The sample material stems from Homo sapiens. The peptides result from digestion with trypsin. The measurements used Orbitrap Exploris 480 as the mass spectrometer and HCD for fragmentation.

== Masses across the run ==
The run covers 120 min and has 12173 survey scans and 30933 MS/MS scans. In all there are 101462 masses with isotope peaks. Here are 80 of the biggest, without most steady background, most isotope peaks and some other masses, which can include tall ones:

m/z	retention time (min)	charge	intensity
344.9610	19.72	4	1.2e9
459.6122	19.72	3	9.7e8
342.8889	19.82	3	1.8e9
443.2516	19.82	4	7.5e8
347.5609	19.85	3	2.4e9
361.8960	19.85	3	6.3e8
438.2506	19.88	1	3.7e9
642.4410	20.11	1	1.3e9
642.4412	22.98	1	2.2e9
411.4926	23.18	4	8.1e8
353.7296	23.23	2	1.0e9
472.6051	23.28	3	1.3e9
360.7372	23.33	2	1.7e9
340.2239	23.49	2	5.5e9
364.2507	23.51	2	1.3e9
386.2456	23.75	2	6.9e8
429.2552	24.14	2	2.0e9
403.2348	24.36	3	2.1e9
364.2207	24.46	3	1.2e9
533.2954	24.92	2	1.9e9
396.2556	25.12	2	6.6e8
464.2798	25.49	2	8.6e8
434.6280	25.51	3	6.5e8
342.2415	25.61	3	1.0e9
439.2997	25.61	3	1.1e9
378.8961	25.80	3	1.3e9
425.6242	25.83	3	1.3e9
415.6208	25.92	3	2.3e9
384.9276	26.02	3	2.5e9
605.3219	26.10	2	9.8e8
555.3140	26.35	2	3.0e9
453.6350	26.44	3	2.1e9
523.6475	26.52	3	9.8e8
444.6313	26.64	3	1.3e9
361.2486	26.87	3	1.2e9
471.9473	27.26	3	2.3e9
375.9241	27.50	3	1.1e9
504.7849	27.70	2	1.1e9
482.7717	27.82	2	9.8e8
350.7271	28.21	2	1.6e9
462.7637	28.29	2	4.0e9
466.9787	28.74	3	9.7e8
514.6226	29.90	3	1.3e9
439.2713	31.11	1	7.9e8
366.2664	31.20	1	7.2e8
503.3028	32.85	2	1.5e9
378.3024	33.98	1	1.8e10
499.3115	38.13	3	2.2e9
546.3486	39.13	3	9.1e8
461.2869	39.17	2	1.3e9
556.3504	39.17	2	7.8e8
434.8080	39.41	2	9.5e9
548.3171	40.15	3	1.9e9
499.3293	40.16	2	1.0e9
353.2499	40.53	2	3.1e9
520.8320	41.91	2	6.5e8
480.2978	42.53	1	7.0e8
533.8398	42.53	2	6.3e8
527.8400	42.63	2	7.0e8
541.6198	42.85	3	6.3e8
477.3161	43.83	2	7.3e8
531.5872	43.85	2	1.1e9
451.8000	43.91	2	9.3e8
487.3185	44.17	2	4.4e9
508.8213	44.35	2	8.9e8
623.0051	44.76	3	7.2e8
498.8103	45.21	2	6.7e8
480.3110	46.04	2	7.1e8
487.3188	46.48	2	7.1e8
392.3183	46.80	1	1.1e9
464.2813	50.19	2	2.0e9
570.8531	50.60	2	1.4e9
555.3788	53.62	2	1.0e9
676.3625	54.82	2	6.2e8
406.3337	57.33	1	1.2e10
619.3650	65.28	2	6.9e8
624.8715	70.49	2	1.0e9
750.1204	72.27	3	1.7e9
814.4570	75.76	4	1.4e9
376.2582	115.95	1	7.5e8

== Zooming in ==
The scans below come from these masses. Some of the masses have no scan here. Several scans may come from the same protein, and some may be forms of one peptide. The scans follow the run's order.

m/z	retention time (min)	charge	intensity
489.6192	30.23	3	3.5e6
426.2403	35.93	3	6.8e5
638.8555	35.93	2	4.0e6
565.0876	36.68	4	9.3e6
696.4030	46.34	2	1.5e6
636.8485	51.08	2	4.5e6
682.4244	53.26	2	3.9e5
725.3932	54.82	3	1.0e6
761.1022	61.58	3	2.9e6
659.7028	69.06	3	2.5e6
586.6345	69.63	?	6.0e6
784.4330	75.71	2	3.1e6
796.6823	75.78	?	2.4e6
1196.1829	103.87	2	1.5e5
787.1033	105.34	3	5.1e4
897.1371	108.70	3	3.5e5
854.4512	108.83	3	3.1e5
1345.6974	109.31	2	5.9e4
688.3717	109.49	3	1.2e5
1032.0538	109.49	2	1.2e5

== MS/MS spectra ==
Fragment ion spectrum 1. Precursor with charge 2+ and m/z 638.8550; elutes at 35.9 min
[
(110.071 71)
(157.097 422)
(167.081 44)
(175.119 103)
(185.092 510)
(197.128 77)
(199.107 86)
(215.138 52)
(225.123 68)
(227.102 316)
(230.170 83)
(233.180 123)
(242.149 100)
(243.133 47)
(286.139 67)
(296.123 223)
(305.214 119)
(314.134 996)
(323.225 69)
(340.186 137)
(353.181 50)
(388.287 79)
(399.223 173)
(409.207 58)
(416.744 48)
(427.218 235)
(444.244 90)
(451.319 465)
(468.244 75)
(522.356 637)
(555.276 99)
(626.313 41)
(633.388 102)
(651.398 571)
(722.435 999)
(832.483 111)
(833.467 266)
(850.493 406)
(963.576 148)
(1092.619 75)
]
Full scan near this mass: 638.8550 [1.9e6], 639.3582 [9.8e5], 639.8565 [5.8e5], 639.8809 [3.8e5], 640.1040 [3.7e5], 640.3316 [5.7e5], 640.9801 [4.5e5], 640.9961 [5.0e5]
First choice: SPELQAEAK(+304.21)
Certainty: near certain, 99%
From: Apolipoprotein A-II (APOA2, P02652)
Fragment assignments:
[
(110.071 71) unknown
(157.097 422) a2
(167.081 44) b2-H2O
(175.119 103) unknown
(185.092 510) b2
(197.128 77) unknown
(199.107 86) int(PE-CO)
(215.138 52) int(EL-CO)
(225.123 68) int(EL-H2O)
(227.102 316) int(PE)
(230.170 83) unknown
(233.180 123) unknown
(242.149 100) int(LQ)
(243.133 47) int(EL)
(286.139 67) a3
(296.123 223) b3-H2O
(305.214 119) whole tag
(314.134 996) b3
(323.225 69) unknown
(340.186 137) int(PEL)
(353.181 50) unknown
(388.287 79) unknown
(399.223 173) a4
(409.207 58) b4-H2O
(416.744 48) y5-H2O^2
(427.218 235) b4
(444.244 90) unknown
(451.319 465) y1
(468.244 75) int(PELQ)
(522.356 637) y2
(555.276 99) b5
(626.313 41) b6
(633.388 102) y3-H2O
(651.398 571) y3
(722.435 999) y4
(832.483 111) y5-H2O
(833.467 266) y5-NH3
(850.493 406) y5
(963.576 148) y6
(1092.619 75) y7
]

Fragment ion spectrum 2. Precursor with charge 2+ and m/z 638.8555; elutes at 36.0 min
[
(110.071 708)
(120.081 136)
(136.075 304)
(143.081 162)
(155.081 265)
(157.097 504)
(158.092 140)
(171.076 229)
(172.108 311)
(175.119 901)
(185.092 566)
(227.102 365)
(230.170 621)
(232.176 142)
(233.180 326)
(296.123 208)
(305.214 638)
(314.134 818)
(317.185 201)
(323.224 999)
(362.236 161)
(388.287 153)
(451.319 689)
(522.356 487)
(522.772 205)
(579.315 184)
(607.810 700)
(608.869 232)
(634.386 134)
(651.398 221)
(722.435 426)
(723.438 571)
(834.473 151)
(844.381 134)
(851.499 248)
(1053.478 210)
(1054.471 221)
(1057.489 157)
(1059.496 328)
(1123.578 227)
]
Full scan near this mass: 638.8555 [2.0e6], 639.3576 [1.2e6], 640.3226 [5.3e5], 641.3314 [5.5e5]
The same precursor as scan 1 and at about the same time. The peaks in common include scan 1's b2, b3, y1, y2, y3 and y4.
First choice: SPELQAEAK(+304.21)
Certainty: near certain, 99%
From: Apolipoprotein A-II (APOA2, P02652)
Fragment assignments:
[
(110.071 708) unknown
(120.081 136) unknown
(136.075 304) unknown
(143.081 162) unknown
(155.081 265) unknown
(157.097 504) a2
(158.092 140) unknown
(171.076 229) unknown
(172.108 311) unknown
(175.119 901) unknown
(185.092 566) b2
(227.102 365) unknown
(230.170 621) unknown
(232.176 142) unknown
(233.180 326) unknown
(296.123 208) b3-H2O
(305.214 638) whole tag
(314.134 818) b3
(317.185 201) unknown
(323.224 999) unknown
(362.236 161) unknown
(388.287 153) unknown
(451.319 689) y1
(522.356 487) y2
(522.772 205) unknown
(579.315 184) unknown
(607.810 700) unknown
(608.869 232) unknown
(634.386 134) unknown
(651.398 221) y3
(722.435 426) y4
(723.438 571) unknown
(834.473 151) unknown
(844.381 134) unknown
(851.499 248) unknown
(1053.478 210) unknown
(1054.471 221) unknown
(1057.489 157) unknown
(1059.496 328) unknown
(1123.578 227) unknown
]

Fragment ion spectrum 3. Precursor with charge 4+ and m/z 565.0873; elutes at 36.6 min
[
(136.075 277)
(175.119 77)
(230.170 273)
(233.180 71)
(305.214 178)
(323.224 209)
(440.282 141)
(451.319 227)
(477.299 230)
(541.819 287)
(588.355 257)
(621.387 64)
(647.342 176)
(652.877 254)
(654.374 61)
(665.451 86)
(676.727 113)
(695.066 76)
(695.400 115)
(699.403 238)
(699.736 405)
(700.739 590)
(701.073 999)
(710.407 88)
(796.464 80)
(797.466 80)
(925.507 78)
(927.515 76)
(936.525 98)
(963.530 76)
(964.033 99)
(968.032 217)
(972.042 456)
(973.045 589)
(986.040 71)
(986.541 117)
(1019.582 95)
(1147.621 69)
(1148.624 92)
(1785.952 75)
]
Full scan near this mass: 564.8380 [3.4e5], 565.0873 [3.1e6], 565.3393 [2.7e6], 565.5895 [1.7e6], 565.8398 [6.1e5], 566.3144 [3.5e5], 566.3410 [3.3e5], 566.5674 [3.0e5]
First choice: (+304.21)-TK(+304.21)DEPQRETLK(+304.21)
Certainty: near certain, 99%
From: CD9 antigen (CD9, P21926)
Fragment assignments:
[
(136.075 277) unknown
(175.119 77) unknown
(230.170 273) unknown
(233.180 71) unknown
(305.214 178) whole tag
(323.224 209) unknown
(440.282 141) unknown
(451.319 227) y1
(477.299 230) b3^2
(541.819 287) b4^2
(588.355 257) y7^2
(621.387 64) unknown
(647.342 176) unknown
(652.877 254) y8^2
(654.374 61) b6^2
(665.451 86) y3
(676.727 113) unknown
(695.066 76) unknown
(695.400 115) unknown
(699.403 238) unknown
(699.736 405) unknown
(700.739 590) unknown
(701.073 999) unknown
(710.407 88) unknown
(796.464 80) unknown
(797.466 80) unknown
(925.507 78) unknown
(927.515 76) unknown
(936.525 98) unknown
(963.530 76) unknown
(964.033 99) unknown
(968.032 217) unknown
(972.042 456) unknown
(973.045 589) unknown
(986.040 71) unknown
(986.541 117) unknown
(1019.582 95) unknown
(1147.621 69) unknown
(1148.624 92) unknown
(1785.952 75) unknown
]

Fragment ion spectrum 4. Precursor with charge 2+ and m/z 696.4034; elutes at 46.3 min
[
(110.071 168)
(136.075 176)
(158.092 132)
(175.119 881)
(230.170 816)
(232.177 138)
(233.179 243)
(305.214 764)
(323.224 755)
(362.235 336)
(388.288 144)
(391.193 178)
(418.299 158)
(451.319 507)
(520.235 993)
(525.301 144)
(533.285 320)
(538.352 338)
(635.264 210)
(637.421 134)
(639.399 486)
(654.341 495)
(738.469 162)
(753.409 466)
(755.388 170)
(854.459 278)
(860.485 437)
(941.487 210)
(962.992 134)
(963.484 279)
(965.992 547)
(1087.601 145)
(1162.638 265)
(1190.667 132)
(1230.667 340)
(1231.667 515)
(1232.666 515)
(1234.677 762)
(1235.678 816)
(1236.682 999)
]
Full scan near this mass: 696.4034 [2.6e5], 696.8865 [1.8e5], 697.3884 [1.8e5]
First choice: (+304.21)-GYEVTSK(+304.21)
Certainty: near certain, 99%
From: Collagen alpha-1(XXI) chain (COL21A1, Q96P44)
Fragment assignments:
[
(110.071 168) unknown
(136.075 176) immonium Y
(158.092 132) unknown
(175.119 881) unknown
(230.170 816) unknown
(232.177 138) unknown
(233.179 243) unknown
(305.214 764) whole tag
(323.224 755) unknown
(362.235 336) b1
(388.288 144) unknown
(391.193 178) unknown
(418.299 158) unknown
(451.319 507) y1
(520.235 993) unknown
(525.301 144) b2
(533.285 320) unknown
(538.352 338) y2
(635.264 210) unknown
(637.421 134) unknown
(639.399 486) y3
(654.341 495) b3
(738.469 162) y4
(753.409 466) b4
(755.388 170) unknown
(854.459 278) b5
(860.485 437) unknown
(941.487 210) b6
(962.992 134) unknown
(963.484 279) unknown
(965.992 547) unknown
(1087.601 145) unknown
(1162.638 265) unknown
(1190.667 132) unknown
(1230.667 340) unknown
(1231.667 515) unknown
(1232.666 515) unknown
(1234.677 762) unknown
(1235.678 816) unknown
(1236.682 999) unknown
]

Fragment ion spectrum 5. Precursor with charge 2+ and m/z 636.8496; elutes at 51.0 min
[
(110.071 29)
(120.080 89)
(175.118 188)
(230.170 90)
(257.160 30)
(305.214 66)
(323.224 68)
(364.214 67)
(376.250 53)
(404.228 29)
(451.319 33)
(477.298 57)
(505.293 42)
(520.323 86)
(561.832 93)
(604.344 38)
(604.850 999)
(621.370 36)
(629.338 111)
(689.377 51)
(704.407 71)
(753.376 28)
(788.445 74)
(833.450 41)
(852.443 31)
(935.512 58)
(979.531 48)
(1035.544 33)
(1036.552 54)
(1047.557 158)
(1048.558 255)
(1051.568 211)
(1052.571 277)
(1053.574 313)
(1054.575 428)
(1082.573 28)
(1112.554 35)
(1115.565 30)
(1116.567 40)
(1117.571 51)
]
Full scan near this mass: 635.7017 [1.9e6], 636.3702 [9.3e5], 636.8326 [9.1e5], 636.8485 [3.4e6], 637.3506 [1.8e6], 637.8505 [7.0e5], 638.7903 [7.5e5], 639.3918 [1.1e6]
First choice: (+304.21)-AEM(+15.99)TVFVR
Certainty: near certain, 99%
From: Heme-binding protein 2 (HEBP2, Q9Y5Z4)
Fragment assignments:
[
(110.071 29) unknown
(120.080 89) immonium F
(175.118 188) y1
(230.170 90) unknown
(257.160 30) y2-NH3
(305.214 66) whole tag
(323.224 68) unknown
(364.214 67) unknown
(376.250 53) b1
(404.228 29) y3-NH3
(451.319 33) unknown
(477.298 57) a2
(505.293 42) b2
(520.323 86) y4
(561.832 93) unknown
(604.344 38) y5-NH3
(604.850 999) p-CH4SO^2
(621.370 36) y5
(629.338 111) unknown
(689.377 51) b4-CH4SO
(704.407 71) y6-CH4SO
(753.376 28) b4
(788.445 74) b5-CH4SO
(833.450 41) y7-CH4SO
(852.443 31) b5
(935.512 58) b6-CH4SO
(979.531 48) unknown
(1035.544 33) unknown
(1036.552 54) unknown
(1047.557 158) unknown
(1048.558 255) unknown
(1051.568 211) unknown
(1052.571 277) unknown
(1053.574 313) unknown
(1054.575 428) unknown
(1082.573 28) unknown
(1112.554 35) unknown
(1115.565 30) unknown
(1116.567 40) unknown
(1117.571 51) unknown
]

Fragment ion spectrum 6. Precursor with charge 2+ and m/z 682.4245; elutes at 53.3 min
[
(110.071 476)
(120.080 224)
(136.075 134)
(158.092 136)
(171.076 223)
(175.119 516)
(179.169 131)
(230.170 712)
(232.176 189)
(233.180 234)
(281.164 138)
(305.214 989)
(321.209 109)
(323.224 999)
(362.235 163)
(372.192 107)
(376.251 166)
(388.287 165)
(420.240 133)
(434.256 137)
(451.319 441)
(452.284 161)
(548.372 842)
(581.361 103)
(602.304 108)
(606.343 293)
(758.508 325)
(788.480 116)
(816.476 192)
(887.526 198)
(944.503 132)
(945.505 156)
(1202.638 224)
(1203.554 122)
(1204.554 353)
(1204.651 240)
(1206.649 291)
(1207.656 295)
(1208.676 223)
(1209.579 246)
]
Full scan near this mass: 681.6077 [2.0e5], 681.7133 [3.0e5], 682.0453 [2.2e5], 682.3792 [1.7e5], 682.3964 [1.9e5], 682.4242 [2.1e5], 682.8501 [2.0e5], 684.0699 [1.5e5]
First choice: (+304.21)-ATEPLPK(+304.21)
Certainty: very likely, 85%
From: Glycine amidinotransferase, mitochondrial (GATM, P50440)
Fragment assignments:
[
(110.071 476) unknown
(120.080 224) unknown
(136.075 134) unknown
(158.092 136) unknown
(171.076 223) unknown
(175.119 516) unknown
(179.169 131) unknown
(230.170 712) unknown
(232.176 189) unknown
(233.180 234) unknown
(281.164 138) unknown
(305.214 989) whole tag
(321.209 109) unknown
(323.224 999) unknown
(362.235 163) unknown
(372.192 107) unknown
(376.251 166) b1
(388.287 165) unknown
(420.240 133) unknown
(434.256 137) unknown
(451.319 441) y1
(452.284 161) unknown
(548.372 842) y2
(581.361 103) unknown
(602.304 108) unknown
(606.343 293) b3
(758.508 325) y4
(788.480 116) a5
(816.476 192) b5
(887.526 198) unknown
(944.503 132) unknown
(945.505 156) unknown
(1202.638 224) unknown
(1203.554 122) unknown
(1204.554 353) unknown
(1204.651 240) unknown
(1206.649 291) unknown
(1207.656 295) unknown
(1208.676 223) unknown
(1209.579 246) unknown
]

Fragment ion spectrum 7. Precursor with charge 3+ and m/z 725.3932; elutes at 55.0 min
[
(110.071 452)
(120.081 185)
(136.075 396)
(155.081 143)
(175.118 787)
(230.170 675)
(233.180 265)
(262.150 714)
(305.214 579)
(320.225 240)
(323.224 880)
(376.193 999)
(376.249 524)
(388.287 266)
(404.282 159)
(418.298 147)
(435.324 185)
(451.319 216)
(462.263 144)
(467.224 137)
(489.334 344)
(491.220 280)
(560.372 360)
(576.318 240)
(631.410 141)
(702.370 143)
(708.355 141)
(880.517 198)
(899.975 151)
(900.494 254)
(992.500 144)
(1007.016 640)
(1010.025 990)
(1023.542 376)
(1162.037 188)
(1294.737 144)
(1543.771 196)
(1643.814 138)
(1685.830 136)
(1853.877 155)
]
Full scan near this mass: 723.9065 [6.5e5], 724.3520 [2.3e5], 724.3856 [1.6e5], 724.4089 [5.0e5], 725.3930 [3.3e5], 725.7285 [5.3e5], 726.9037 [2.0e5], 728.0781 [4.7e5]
First choice: (+304.21)-ALAAGGYDVEK(+304.21)N(+0.98)NSR
Certainty: very likely, 85%
Could also be: (+304.21)-ALAAGGYDVEK(+304.21)NN(+0.98)SR - long shot, 10%
From: Histone H1.5 (H1-5, P16401)
Fragment assignments, assuming the first:
[
(110.071 452) unknown
(120.081 185) unknown
(136.075 396) immonium Y
(155.081 143) unknown
(175.118 787) y1
(230.170 675) unknown
(233.180 265) unknown
(262.150 714) y2
(305.214 579) whole tag
(320.225 240) unknown
(323.224 880) unknown
(376.193 999) y3
(376.249 524) b1
(388.287 266) unknown
(404.282 159) unknown
(418.298 147) unknown
(435.324 185) unknown
(451.319 216) unknown
(462.263 144) y5^2
(467.224 137) unknown
(489.334 344) b2
(491.220 280) y4
(560.372 360) b3
(576.318 240) y7^2
(631.410 141) b4
(702.370 143) unknown
(708.355 141) unknown
(880.517 198) unknown
(899.975 151) unknown
(900.494 254) unknown
(992.500 144) unknown
(1007.016 640) unknown
(1010.025 990) unknown
(1023.542 376) b8
(1162.037 188) unknown
(1294.737 144) unknown
(1543.771 196) y11
(1643.814 138) unknown
(1685.830 136) y13
(1853.877 155) unknown
]

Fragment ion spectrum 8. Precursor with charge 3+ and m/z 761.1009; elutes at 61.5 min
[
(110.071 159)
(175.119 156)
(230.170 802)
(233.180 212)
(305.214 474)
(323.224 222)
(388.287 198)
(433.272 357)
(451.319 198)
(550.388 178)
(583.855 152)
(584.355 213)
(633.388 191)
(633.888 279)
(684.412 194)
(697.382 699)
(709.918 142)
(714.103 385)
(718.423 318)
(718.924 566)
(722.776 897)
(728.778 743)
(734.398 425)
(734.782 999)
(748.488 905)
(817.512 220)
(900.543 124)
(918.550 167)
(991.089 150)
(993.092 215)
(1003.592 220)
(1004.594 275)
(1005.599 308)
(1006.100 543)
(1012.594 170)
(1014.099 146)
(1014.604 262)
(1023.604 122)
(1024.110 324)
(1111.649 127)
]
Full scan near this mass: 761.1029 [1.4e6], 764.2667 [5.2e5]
First choice: no confident match

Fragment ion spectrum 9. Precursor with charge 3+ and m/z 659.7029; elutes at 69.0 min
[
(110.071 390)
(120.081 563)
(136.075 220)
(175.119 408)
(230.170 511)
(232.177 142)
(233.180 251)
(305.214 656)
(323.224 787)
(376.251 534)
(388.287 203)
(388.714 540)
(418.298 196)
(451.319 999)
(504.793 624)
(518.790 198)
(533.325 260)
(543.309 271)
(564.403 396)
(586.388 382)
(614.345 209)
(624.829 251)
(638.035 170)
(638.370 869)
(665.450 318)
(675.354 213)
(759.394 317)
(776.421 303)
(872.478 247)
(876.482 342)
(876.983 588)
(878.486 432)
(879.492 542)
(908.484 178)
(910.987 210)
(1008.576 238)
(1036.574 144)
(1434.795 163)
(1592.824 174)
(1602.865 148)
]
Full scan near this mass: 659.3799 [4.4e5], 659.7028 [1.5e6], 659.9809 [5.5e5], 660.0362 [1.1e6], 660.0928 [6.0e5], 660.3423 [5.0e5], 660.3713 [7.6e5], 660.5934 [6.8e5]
First choice: (+304.21)-AREDIFM(+15.99)ETLK(+304.21)
Certainty: near certain, 99%
From: Zinc-alpha-2-glycoprotein (AZGP1, P25311)
Fragment assignments:
[
(110.071 390) unknown
(120.081 563) immonium F
(136.075 220) unknown
(175.119 408) unknown
(230.170 511) unknown
(232.177 142) unknown
(233.180 251) unknown
(305.214 656) whole tag
(323.224 787) unknown
(376.251 534) b1
(388.287 203) unknown
(388.714 540) b4^2
(418.298 196) unknown
(451.319 999) y1
(504.793 624) unknown
(518.790 198) b6^2
(533.325 260) unknown
(543.309 271) unknown
(564.403 396) y2
(586.388 382) unknown
(614.345 209) unknown
(624.829 251) unknown
(638.035 170) unknown
(638.370 869) p-CH4SO^3
(665.450 318) y3
(675.354 213) unknown
(759.394 317) b4-NH3
(776.421 303) b4
(872.478 247) b5-NH3
(876.482 342) unknown
(876.983 588) unknown
(878.486 432) unknown
(879.492 542) unknown
(908.484 178) unknown
(910.987 210) unknown
(1008.576 238) a6
(1036.574 144) b6
(1434.795 163) unknown
(1592.824 174) unknown
(1602.865 148) unknown
]

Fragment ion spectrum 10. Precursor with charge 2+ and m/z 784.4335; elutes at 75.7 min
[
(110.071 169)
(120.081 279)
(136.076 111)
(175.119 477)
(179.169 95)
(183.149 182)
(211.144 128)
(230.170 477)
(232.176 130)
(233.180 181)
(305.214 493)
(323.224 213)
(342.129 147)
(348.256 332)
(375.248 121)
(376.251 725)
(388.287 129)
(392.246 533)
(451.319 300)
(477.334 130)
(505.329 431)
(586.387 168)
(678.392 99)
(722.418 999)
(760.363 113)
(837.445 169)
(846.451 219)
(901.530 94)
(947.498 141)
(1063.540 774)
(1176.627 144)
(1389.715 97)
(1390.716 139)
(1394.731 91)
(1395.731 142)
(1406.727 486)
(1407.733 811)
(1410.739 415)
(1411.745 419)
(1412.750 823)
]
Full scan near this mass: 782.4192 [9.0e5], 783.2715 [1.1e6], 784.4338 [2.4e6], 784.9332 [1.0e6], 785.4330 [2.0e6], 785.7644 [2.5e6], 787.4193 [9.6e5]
First choice: (+304.21)-SIPEDTVTFVR
Certainty: near certain, 99%
From: Sterol 26-hydroxylase, mitochondrial (CYP27A1, Q02318)
Fragment assignments:
[
(110.071 169) unknown
(120.081 279) immonium F
(136.076 111) unknown
(175.119 477) y1
(179.169 95) unknown
(183.149 182) unknown
(211.144 128) unknown
(230.170 477) unknown
(232.176 130) unknown
(233.180 181) unknown
(305.214 493) whole tag
(323.224 213) unknown
(342.129 147) int(PED)
(348.256 332) unknown
(375.248 121) unknown
(376.251 725) unknown
(388.287 129) unknown
(392.246 533) b1
(451.319 300) unknown
(477.334 130) a2
(505.329 431) b2
(586.387 168) unknown
(678.392 99) unknown
(722.418 999) y6
(760.363 113) unknown
(837.445 169) y7
(846.451 219) b5
(901.530 94) unknown
(947.498 141) b6
(1063.540 774) y9
(1176.627 144) y10
(1389.715 97) unknown
(1390.716 139) unknown
(1394.731 91) unknown
(1395.731 142) unknown
(1406.727 486) unknown
(1407.733 811) unknown
(1410.739 415) unknown
(1411.745 419) unknown
(1412.750 823) unknown
]

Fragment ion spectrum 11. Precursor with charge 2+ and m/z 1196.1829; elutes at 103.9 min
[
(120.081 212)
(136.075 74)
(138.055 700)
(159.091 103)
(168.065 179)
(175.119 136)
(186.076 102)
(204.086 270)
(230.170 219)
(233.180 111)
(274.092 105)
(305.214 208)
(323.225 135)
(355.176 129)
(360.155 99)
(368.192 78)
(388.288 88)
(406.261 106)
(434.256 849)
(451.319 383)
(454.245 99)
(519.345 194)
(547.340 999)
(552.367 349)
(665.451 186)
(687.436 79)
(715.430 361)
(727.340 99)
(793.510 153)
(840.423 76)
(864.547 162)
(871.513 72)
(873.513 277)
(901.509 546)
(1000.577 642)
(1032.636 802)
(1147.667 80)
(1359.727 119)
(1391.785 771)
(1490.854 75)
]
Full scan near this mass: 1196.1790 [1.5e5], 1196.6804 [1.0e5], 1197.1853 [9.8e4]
First choice: (+304.21)-EIPAWVPFDPAAQITK(+304.21)
Certainty: near certain, 99%
From: Zinc-alpha-2-glycoprotein (AZGP1, P25311)
Fragment assignments:
[
(120.081 212) immonium F
(136.075 74) unknown
(138.055 700) unknown
(159.091 103) immonium W
(168.065 179) unknown
(175.119 136) unknown
(186.076 102) unknown
(204.086 270) unknown
(230.170 219) unknown
(233.180 111) unknown
(274.092 105) unknown
(305.214 208) whole tag
(323.225 135) unknown
(355.176 129) int(PAW)
(360.155 99) int(PFD)
(368.192 78) int(PAAQ)
(388.288 88) unknown
(406.261 106) a1
(434.256 849) b1
(451.319 383) y1
(454.245 99) int(PAWV)
(519.345 194) a2
(547.340 999) b2
(552.367 349) y2
(665.451 186) y3
(687.436 79) a4
(715.430 361) b4
(727.340 99) unknown
(793.510 153) y4
(840.423 76) unknown
(864.547 162) y5
(871.513 72) unknown
(873.513 277) a5
(901.509 546) b5
(1000.577 642) b6
(1032.636 802) y7
(1147.667 80) y8
(1359.727 119) b9
(1391.785 771) y10
(1490.854 75) y11
]

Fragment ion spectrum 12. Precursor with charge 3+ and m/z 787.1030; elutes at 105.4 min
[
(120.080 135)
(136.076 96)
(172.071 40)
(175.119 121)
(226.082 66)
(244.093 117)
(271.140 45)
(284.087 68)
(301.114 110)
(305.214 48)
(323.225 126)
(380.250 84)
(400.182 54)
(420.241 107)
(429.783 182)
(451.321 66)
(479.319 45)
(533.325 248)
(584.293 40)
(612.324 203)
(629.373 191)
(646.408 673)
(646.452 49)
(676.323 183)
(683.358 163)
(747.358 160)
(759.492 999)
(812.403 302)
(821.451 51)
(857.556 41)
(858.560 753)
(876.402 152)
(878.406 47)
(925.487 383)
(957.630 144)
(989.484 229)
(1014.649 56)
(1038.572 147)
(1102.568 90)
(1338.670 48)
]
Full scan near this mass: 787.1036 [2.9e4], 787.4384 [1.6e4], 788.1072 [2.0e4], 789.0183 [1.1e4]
First choice: (+304.21)-DILIVVGNEIIEAPM(+15.99)AWR
Certainty: near certain, 99%
From: Glycine amidinotransferase, mitochondrial (GATM, P50440)
Fragment assignments:
[
(120.080 135) unknown
(136.076 96) unknown
(172.071 40) int(GN)
(175.119 121) y1
(226.082 66) int(NE-H2O)
(244.093 117) int(NE)
(271.140 45) int(VGN)
(284.087 68) unknown
(301.114 110) int(GNE)
(305.214 48) whole tag
(323.225 126) unknown
(380.250 84) unknown
(400.182 54) int(VGNE)
(420.241 107) b1
(429.783 182) unknown
(451.321 66) unknown
(479.319 45) unknown
(533.325 248) b2
(584.293 40) unknown
(612.324 203) y5-CH4SO
(629.373 191) unknown
(646.408 673) b3
(646.452 49) unknown
(676.323 183) y5
(683.358 163) y6-CH4SO
(747.358 160) y6
(759.492 999) b4
(812.403 302) y7-CH4SO
(821.451 51) unknown
(857.556 41) unknown
(858.560 753) b5
(876.402 152) y7
(878.406 47) unknown
(925.487 383) y8-CH4SO
(957.630 144) b6
(989.484 229) y8
(1014.649 56) b7
(1038.572 147) y9-CH4SO
(1102.568 90) y9
(1338.670 48) y12-CH4SO
]

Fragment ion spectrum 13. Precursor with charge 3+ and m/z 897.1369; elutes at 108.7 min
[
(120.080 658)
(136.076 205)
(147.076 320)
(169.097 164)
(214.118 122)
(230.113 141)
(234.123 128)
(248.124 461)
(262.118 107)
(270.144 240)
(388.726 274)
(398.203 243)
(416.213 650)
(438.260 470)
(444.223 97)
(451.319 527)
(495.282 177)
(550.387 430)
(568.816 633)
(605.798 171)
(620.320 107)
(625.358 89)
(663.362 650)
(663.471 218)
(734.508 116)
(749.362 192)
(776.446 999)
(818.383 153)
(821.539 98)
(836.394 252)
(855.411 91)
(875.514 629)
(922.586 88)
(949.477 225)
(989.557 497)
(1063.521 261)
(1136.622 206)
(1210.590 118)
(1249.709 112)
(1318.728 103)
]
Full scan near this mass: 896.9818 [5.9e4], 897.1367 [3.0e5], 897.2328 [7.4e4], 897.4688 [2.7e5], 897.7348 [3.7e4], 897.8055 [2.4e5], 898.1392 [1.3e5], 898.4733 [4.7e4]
First choice: (+304.21)-AGTELVNFLSYFVELGTQPATQ
Certainty: very likely, 90%
From: Apolipoprotein A-II (APOA2, P02652)
Fragment assignments:
[
(120.080 658) immonium F
(136.076 205) immonium Y
(147.076 320) y1
(169.097 164) int(PA)
(214.118 122) int(VN)
(230.113 141) y2-H2O
(234.123 128) int(NF-CO)
(248.124 461) y2
(262.118 107) int(NF)
(270.144 240) int(PAT)
(388.726 274) unknown
(398.203 243) y4-H2O
(416.213 650) y4
(438.260 470) unknown
(444.223 97) unknown
(451.319 527) unknown
(495.282 177) unknown
(550.387 430) unknown
(568.816 633) unknown
(605.798 171) unknown
(620.320 107) unknown
(625.358 89) unknown
(663.362 650) b4
(663.471 218) unknown
(734.508 116) unknown
(749.362 192) unknown
(776.446 999) b5
(818.383 153) unknown
(821.539 98) unknown
(836.394 252) unknown
(855.411 91) unknown
(875.514 629) b6
(922.586 88) unknown
(949.477 225) unknown
(989.557 497) b7
(1063.521 261) unknown
(1136.622 206) b8
(1210.590 118) unknown
(1249.709 112) b9
(1318.728 103) b10-H2O
]

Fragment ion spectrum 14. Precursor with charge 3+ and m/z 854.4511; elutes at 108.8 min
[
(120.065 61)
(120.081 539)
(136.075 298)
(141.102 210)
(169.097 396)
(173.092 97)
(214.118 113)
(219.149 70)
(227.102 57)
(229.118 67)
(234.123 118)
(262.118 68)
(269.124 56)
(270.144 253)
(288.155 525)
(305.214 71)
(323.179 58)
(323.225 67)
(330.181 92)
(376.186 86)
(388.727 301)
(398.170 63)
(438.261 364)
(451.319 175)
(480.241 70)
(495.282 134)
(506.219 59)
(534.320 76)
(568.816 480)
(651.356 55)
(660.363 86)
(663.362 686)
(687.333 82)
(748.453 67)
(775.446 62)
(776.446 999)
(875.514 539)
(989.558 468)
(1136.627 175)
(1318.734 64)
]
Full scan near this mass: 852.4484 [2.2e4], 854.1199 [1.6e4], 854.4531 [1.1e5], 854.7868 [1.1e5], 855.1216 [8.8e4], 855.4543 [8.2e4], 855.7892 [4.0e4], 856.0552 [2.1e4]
Against scan 13, the neutral mass is about 128.06 Da lighter. Shared peaks include scan 13's b4, b5, b6, b7 and b8. Moved by the same mass: scan 13's y2 to 120.065 (y1 here), y4 to 288.155 (y3 here).
First choice: (+304.21)-AGTELVNFLSYFVELGTQPAT
Certainty: very likely, 90%
From: Apolipoprotein A-II (APOA2, P02652)
Fragment assignments:
[
(120.065 61) y1
(120.081 539) immonium F
(136.075 298) immonium Y
(141.102 210) int(PA-CO)
(169.097 396) int(PA)
(173.092 97) y2-H2O
(214.118 113) int(VN)
(219.149 70) unknown
(227.102 57) unknown
(229.118 67) int(VE)
(234.123 118) int(NF-CO)
(262.118 68) int(NF)
(269.124 56) unknown
(270.144 253) y3-H2O
(288.155 525) y3
(305.214 71) whole tag
(323.179 58) unknown
(323.225 67) unknown
(330.181 92) unknown
(376.186 86) int(FVE)
(388.727 301) unknown
(398.170 63) int(SYF)
(438.261 364) unknown
(451.319 175) unknown
(480.241 70) unknown
(495.282 134) unknown
(506.219 59) unknown
(534.320 76) b3
(568.816 480) unknown
(651.356 55) unknown
(660.363 86) unknown
(663.362 686) b4
(687.333 82) unknown
(748.453 67) a5
(775.446 62) unknown
(776.446 999) b5
(875.514 539) b6
(989.558 468) b7
(1136.627 175) b8
(1318.734 64) b10-H2O
]

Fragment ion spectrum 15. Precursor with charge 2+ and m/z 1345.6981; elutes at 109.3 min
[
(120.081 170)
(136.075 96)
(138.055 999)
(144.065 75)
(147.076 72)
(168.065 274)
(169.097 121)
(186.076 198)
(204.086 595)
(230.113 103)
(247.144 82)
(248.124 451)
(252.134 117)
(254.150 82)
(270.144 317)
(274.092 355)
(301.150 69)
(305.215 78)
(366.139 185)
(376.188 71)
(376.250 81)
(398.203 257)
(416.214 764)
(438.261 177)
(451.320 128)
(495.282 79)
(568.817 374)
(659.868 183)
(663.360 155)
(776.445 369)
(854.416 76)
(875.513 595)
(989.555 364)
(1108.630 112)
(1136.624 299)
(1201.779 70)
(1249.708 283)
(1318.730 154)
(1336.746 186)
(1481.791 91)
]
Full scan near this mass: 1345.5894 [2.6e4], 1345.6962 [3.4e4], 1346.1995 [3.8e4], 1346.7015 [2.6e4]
First choice: (+304.21)-AGTELVNFLSYFVELGTQ(+0.98)PATQ
Certainty: toss-up, 45%
Could also be: (+304.21)-AGTELVNFLSYFVELGTQPATQ at M+1 - toss-up, 45%
From: Apolipoprotein A-II (APOA2, P02652)
Fragment assignments, assuming the first:
[
(120.081 170) immonium F
(136.075 96) immonium Y
(138.055 999) unknown
(144.065 75) unknown
(147.076 72) y1
(168.065 274) unknown
(169.097 121) int(PA)
(186.076 198) unknown
(204.086 595) unknown
(230.113 103) y2-H2O
(247.144 82) int(FV)
(248.124 451) y2
(252.134 117) int(PAT-H2O)
(254.150 82) unknown
(270.144 317) int(PAT)
(274.092 355) unknown
(301.150 69) y3-H2O
(305.215 78) whole tag
(366.139 185) unknown
(376.188 71) int(FVE)
(376.250 81) b1
(398.203 257) y4-H2O
(416.214 764) y4
(438.261 177) unknown
(451.320 128) unknown
(495.282 79) unknown
(568.817 374) unknown
(659.868 183) unknown
(663.360 155) b4
(776.445 369) b5
(854.416 76) unknown
(875.513 595) b6
(989.555 364) b7
(1108.630 112) a8
(1136.624 299) b8
(1201.779 70) unknown
(1249.708 283) b9
(1318.730 154) b10-H2O
(1336.746 186) b10
(1481.791 91) b11-H2O
]

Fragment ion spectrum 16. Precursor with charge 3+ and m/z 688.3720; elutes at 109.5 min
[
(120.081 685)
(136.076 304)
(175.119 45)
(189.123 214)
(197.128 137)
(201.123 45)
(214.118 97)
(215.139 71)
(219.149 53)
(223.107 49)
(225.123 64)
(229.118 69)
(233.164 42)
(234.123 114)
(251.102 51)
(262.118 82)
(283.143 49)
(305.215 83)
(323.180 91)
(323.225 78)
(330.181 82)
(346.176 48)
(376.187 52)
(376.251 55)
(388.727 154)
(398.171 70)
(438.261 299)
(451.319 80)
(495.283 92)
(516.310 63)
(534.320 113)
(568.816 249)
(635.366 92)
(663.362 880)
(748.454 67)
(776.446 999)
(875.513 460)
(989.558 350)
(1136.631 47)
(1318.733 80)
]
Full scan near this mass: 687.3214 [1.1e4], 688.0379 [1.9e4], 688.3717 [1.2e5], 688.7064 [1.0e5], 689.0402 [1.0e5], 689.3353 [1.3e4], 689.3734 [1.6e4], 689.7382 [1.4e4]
Relative to scan 14, the neutral mass is about 498.24 Da lighter. Shared peaks include scan 14's b3, b4, b5, b6, b7 and b8.
First choice: (+304.21)-AGTELVNFLSYFVELG
Certainty: near certain, 99%
From: Apolipoprotein A-II (APOA2, P02652)
Fragment assignments:
[
(120.081 685) immonium F
(136.076 304) immonium Y
(175.119 45) unknown
(189.123 214) y2
(197.128 137) unknown
(201.123 45) int(LS)
(214.118 97) int(VN)
(215.139 71) unknown
(219.149 53) unknown
(223.107 49) int(SY-CO)
(225.123 64) unknown
(229.118 69) int(VE)
(233.164 42) unknown
(234.123 114) int(NF-CO)
(251.102 51) int(SY)
(262.118 82) int(NF)
(283.143 49) unknown
(305.215 83) whole tag
(323.180 91) unknown
(323.225 78) unknown
(330.181 82) unknown
(346.176 48) unknown
(376.187 52) int(FVE)
(376.251 55) b1
(388.727 154) unknown
(398.171 70) int(SYF)
(438.261 299) unknown
(451.319 80) unknown
(495.283 92) unknown
(516.310 63) b3-H2O
(534.320 113) b3
(568.816 249) unknown
(635.366 92) a4
(663.362 880) b4
(748.454 67) a5
(776.446 999) b5
(875.513 460) b6
(989.558 350) b7
(1136.631 47) b8
(1318.733 80) b10-H2O
]

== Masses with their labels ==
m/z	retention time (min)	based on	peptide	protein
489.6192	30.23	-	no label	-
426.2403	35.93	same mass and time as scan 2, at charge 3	SPELQAEAK(+304.21)	APOA2
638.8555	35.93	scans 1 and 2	SPELQAEAK(+304.21)	APOA2
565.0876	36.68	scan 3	(+304.21)-TK(+304.21)DEPQRETLK(+304.21)	CD9
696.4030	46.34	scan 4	(+304.21)-GYEVTSK(+304.21)	COL21A1
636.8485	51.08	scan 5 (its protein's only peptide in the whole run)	(+304.21)-AEM(+15.99)TVFVR	HEBP2 (rests on one peptide)
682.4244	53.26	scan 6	(+304.21)-ATEPLPK(+304.21)	GATM
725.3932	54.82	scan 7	(+304.21)-ALAAGGYDVEK(+304.21)N(+0.98)NSR (site uncertain)	H1-5
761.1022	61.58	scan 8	no label	-
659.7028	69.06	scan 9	(+304.21)-AREDIFM(+15.99)ETLK(+304.21)	AZGP1
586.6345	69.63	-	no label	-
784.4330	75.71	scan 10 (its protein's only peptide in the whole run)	(+304.21)-SIPEDTVTFVR	CYP27A1 (rests on one peptide)
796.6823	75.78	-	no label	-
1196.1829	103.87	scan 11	(+304.21)-EIPAWVPFDPAAQITK(+304.21)	AZGP1
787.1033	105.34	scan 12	(+304.21)-DILIVVGNEIIEAPM(+15.99)AWR	GATM
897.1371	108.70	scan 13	(+304.21)-AGTELVNFLSYFVELGTQPATQ	APOA2
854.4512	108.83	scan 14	(+304.21)-AGTELVNFLSYFVELGTQPAT	APOA2
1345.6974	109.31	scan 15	(+304.21)-AGTELVNFLSYFVELGTQ(+0.98)PATQ (uncertain)	APOA2
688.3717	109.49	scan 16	(+304.21)-AGTELVNFLSYFVELG	APOA2
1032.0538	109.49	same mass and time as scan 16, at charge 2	(+304.21)-AGTELVNFLSYFVELG	APOA2

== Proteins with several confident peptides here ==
- Scans 1, 2, 13, 14, 15 and 16: 4 peptides of Apolipoprotein A-II (APOA2, P02652). These scans cover residues 54-62 and 79-100 of its 100 residues.
- Scans 6 and 12: 2 peptides of Glycine amidinotransferase, mitochondrial (GATM, P50440). These scans cover residues 56-62 and 170-187 of its 423 residues.
- Scans 9 and 11: 2 peptides of Zinc-alpha-2-glycoprotein (AZGP1, P25311). These scans cover residues 92-102 and 150-165 of its 298 residues.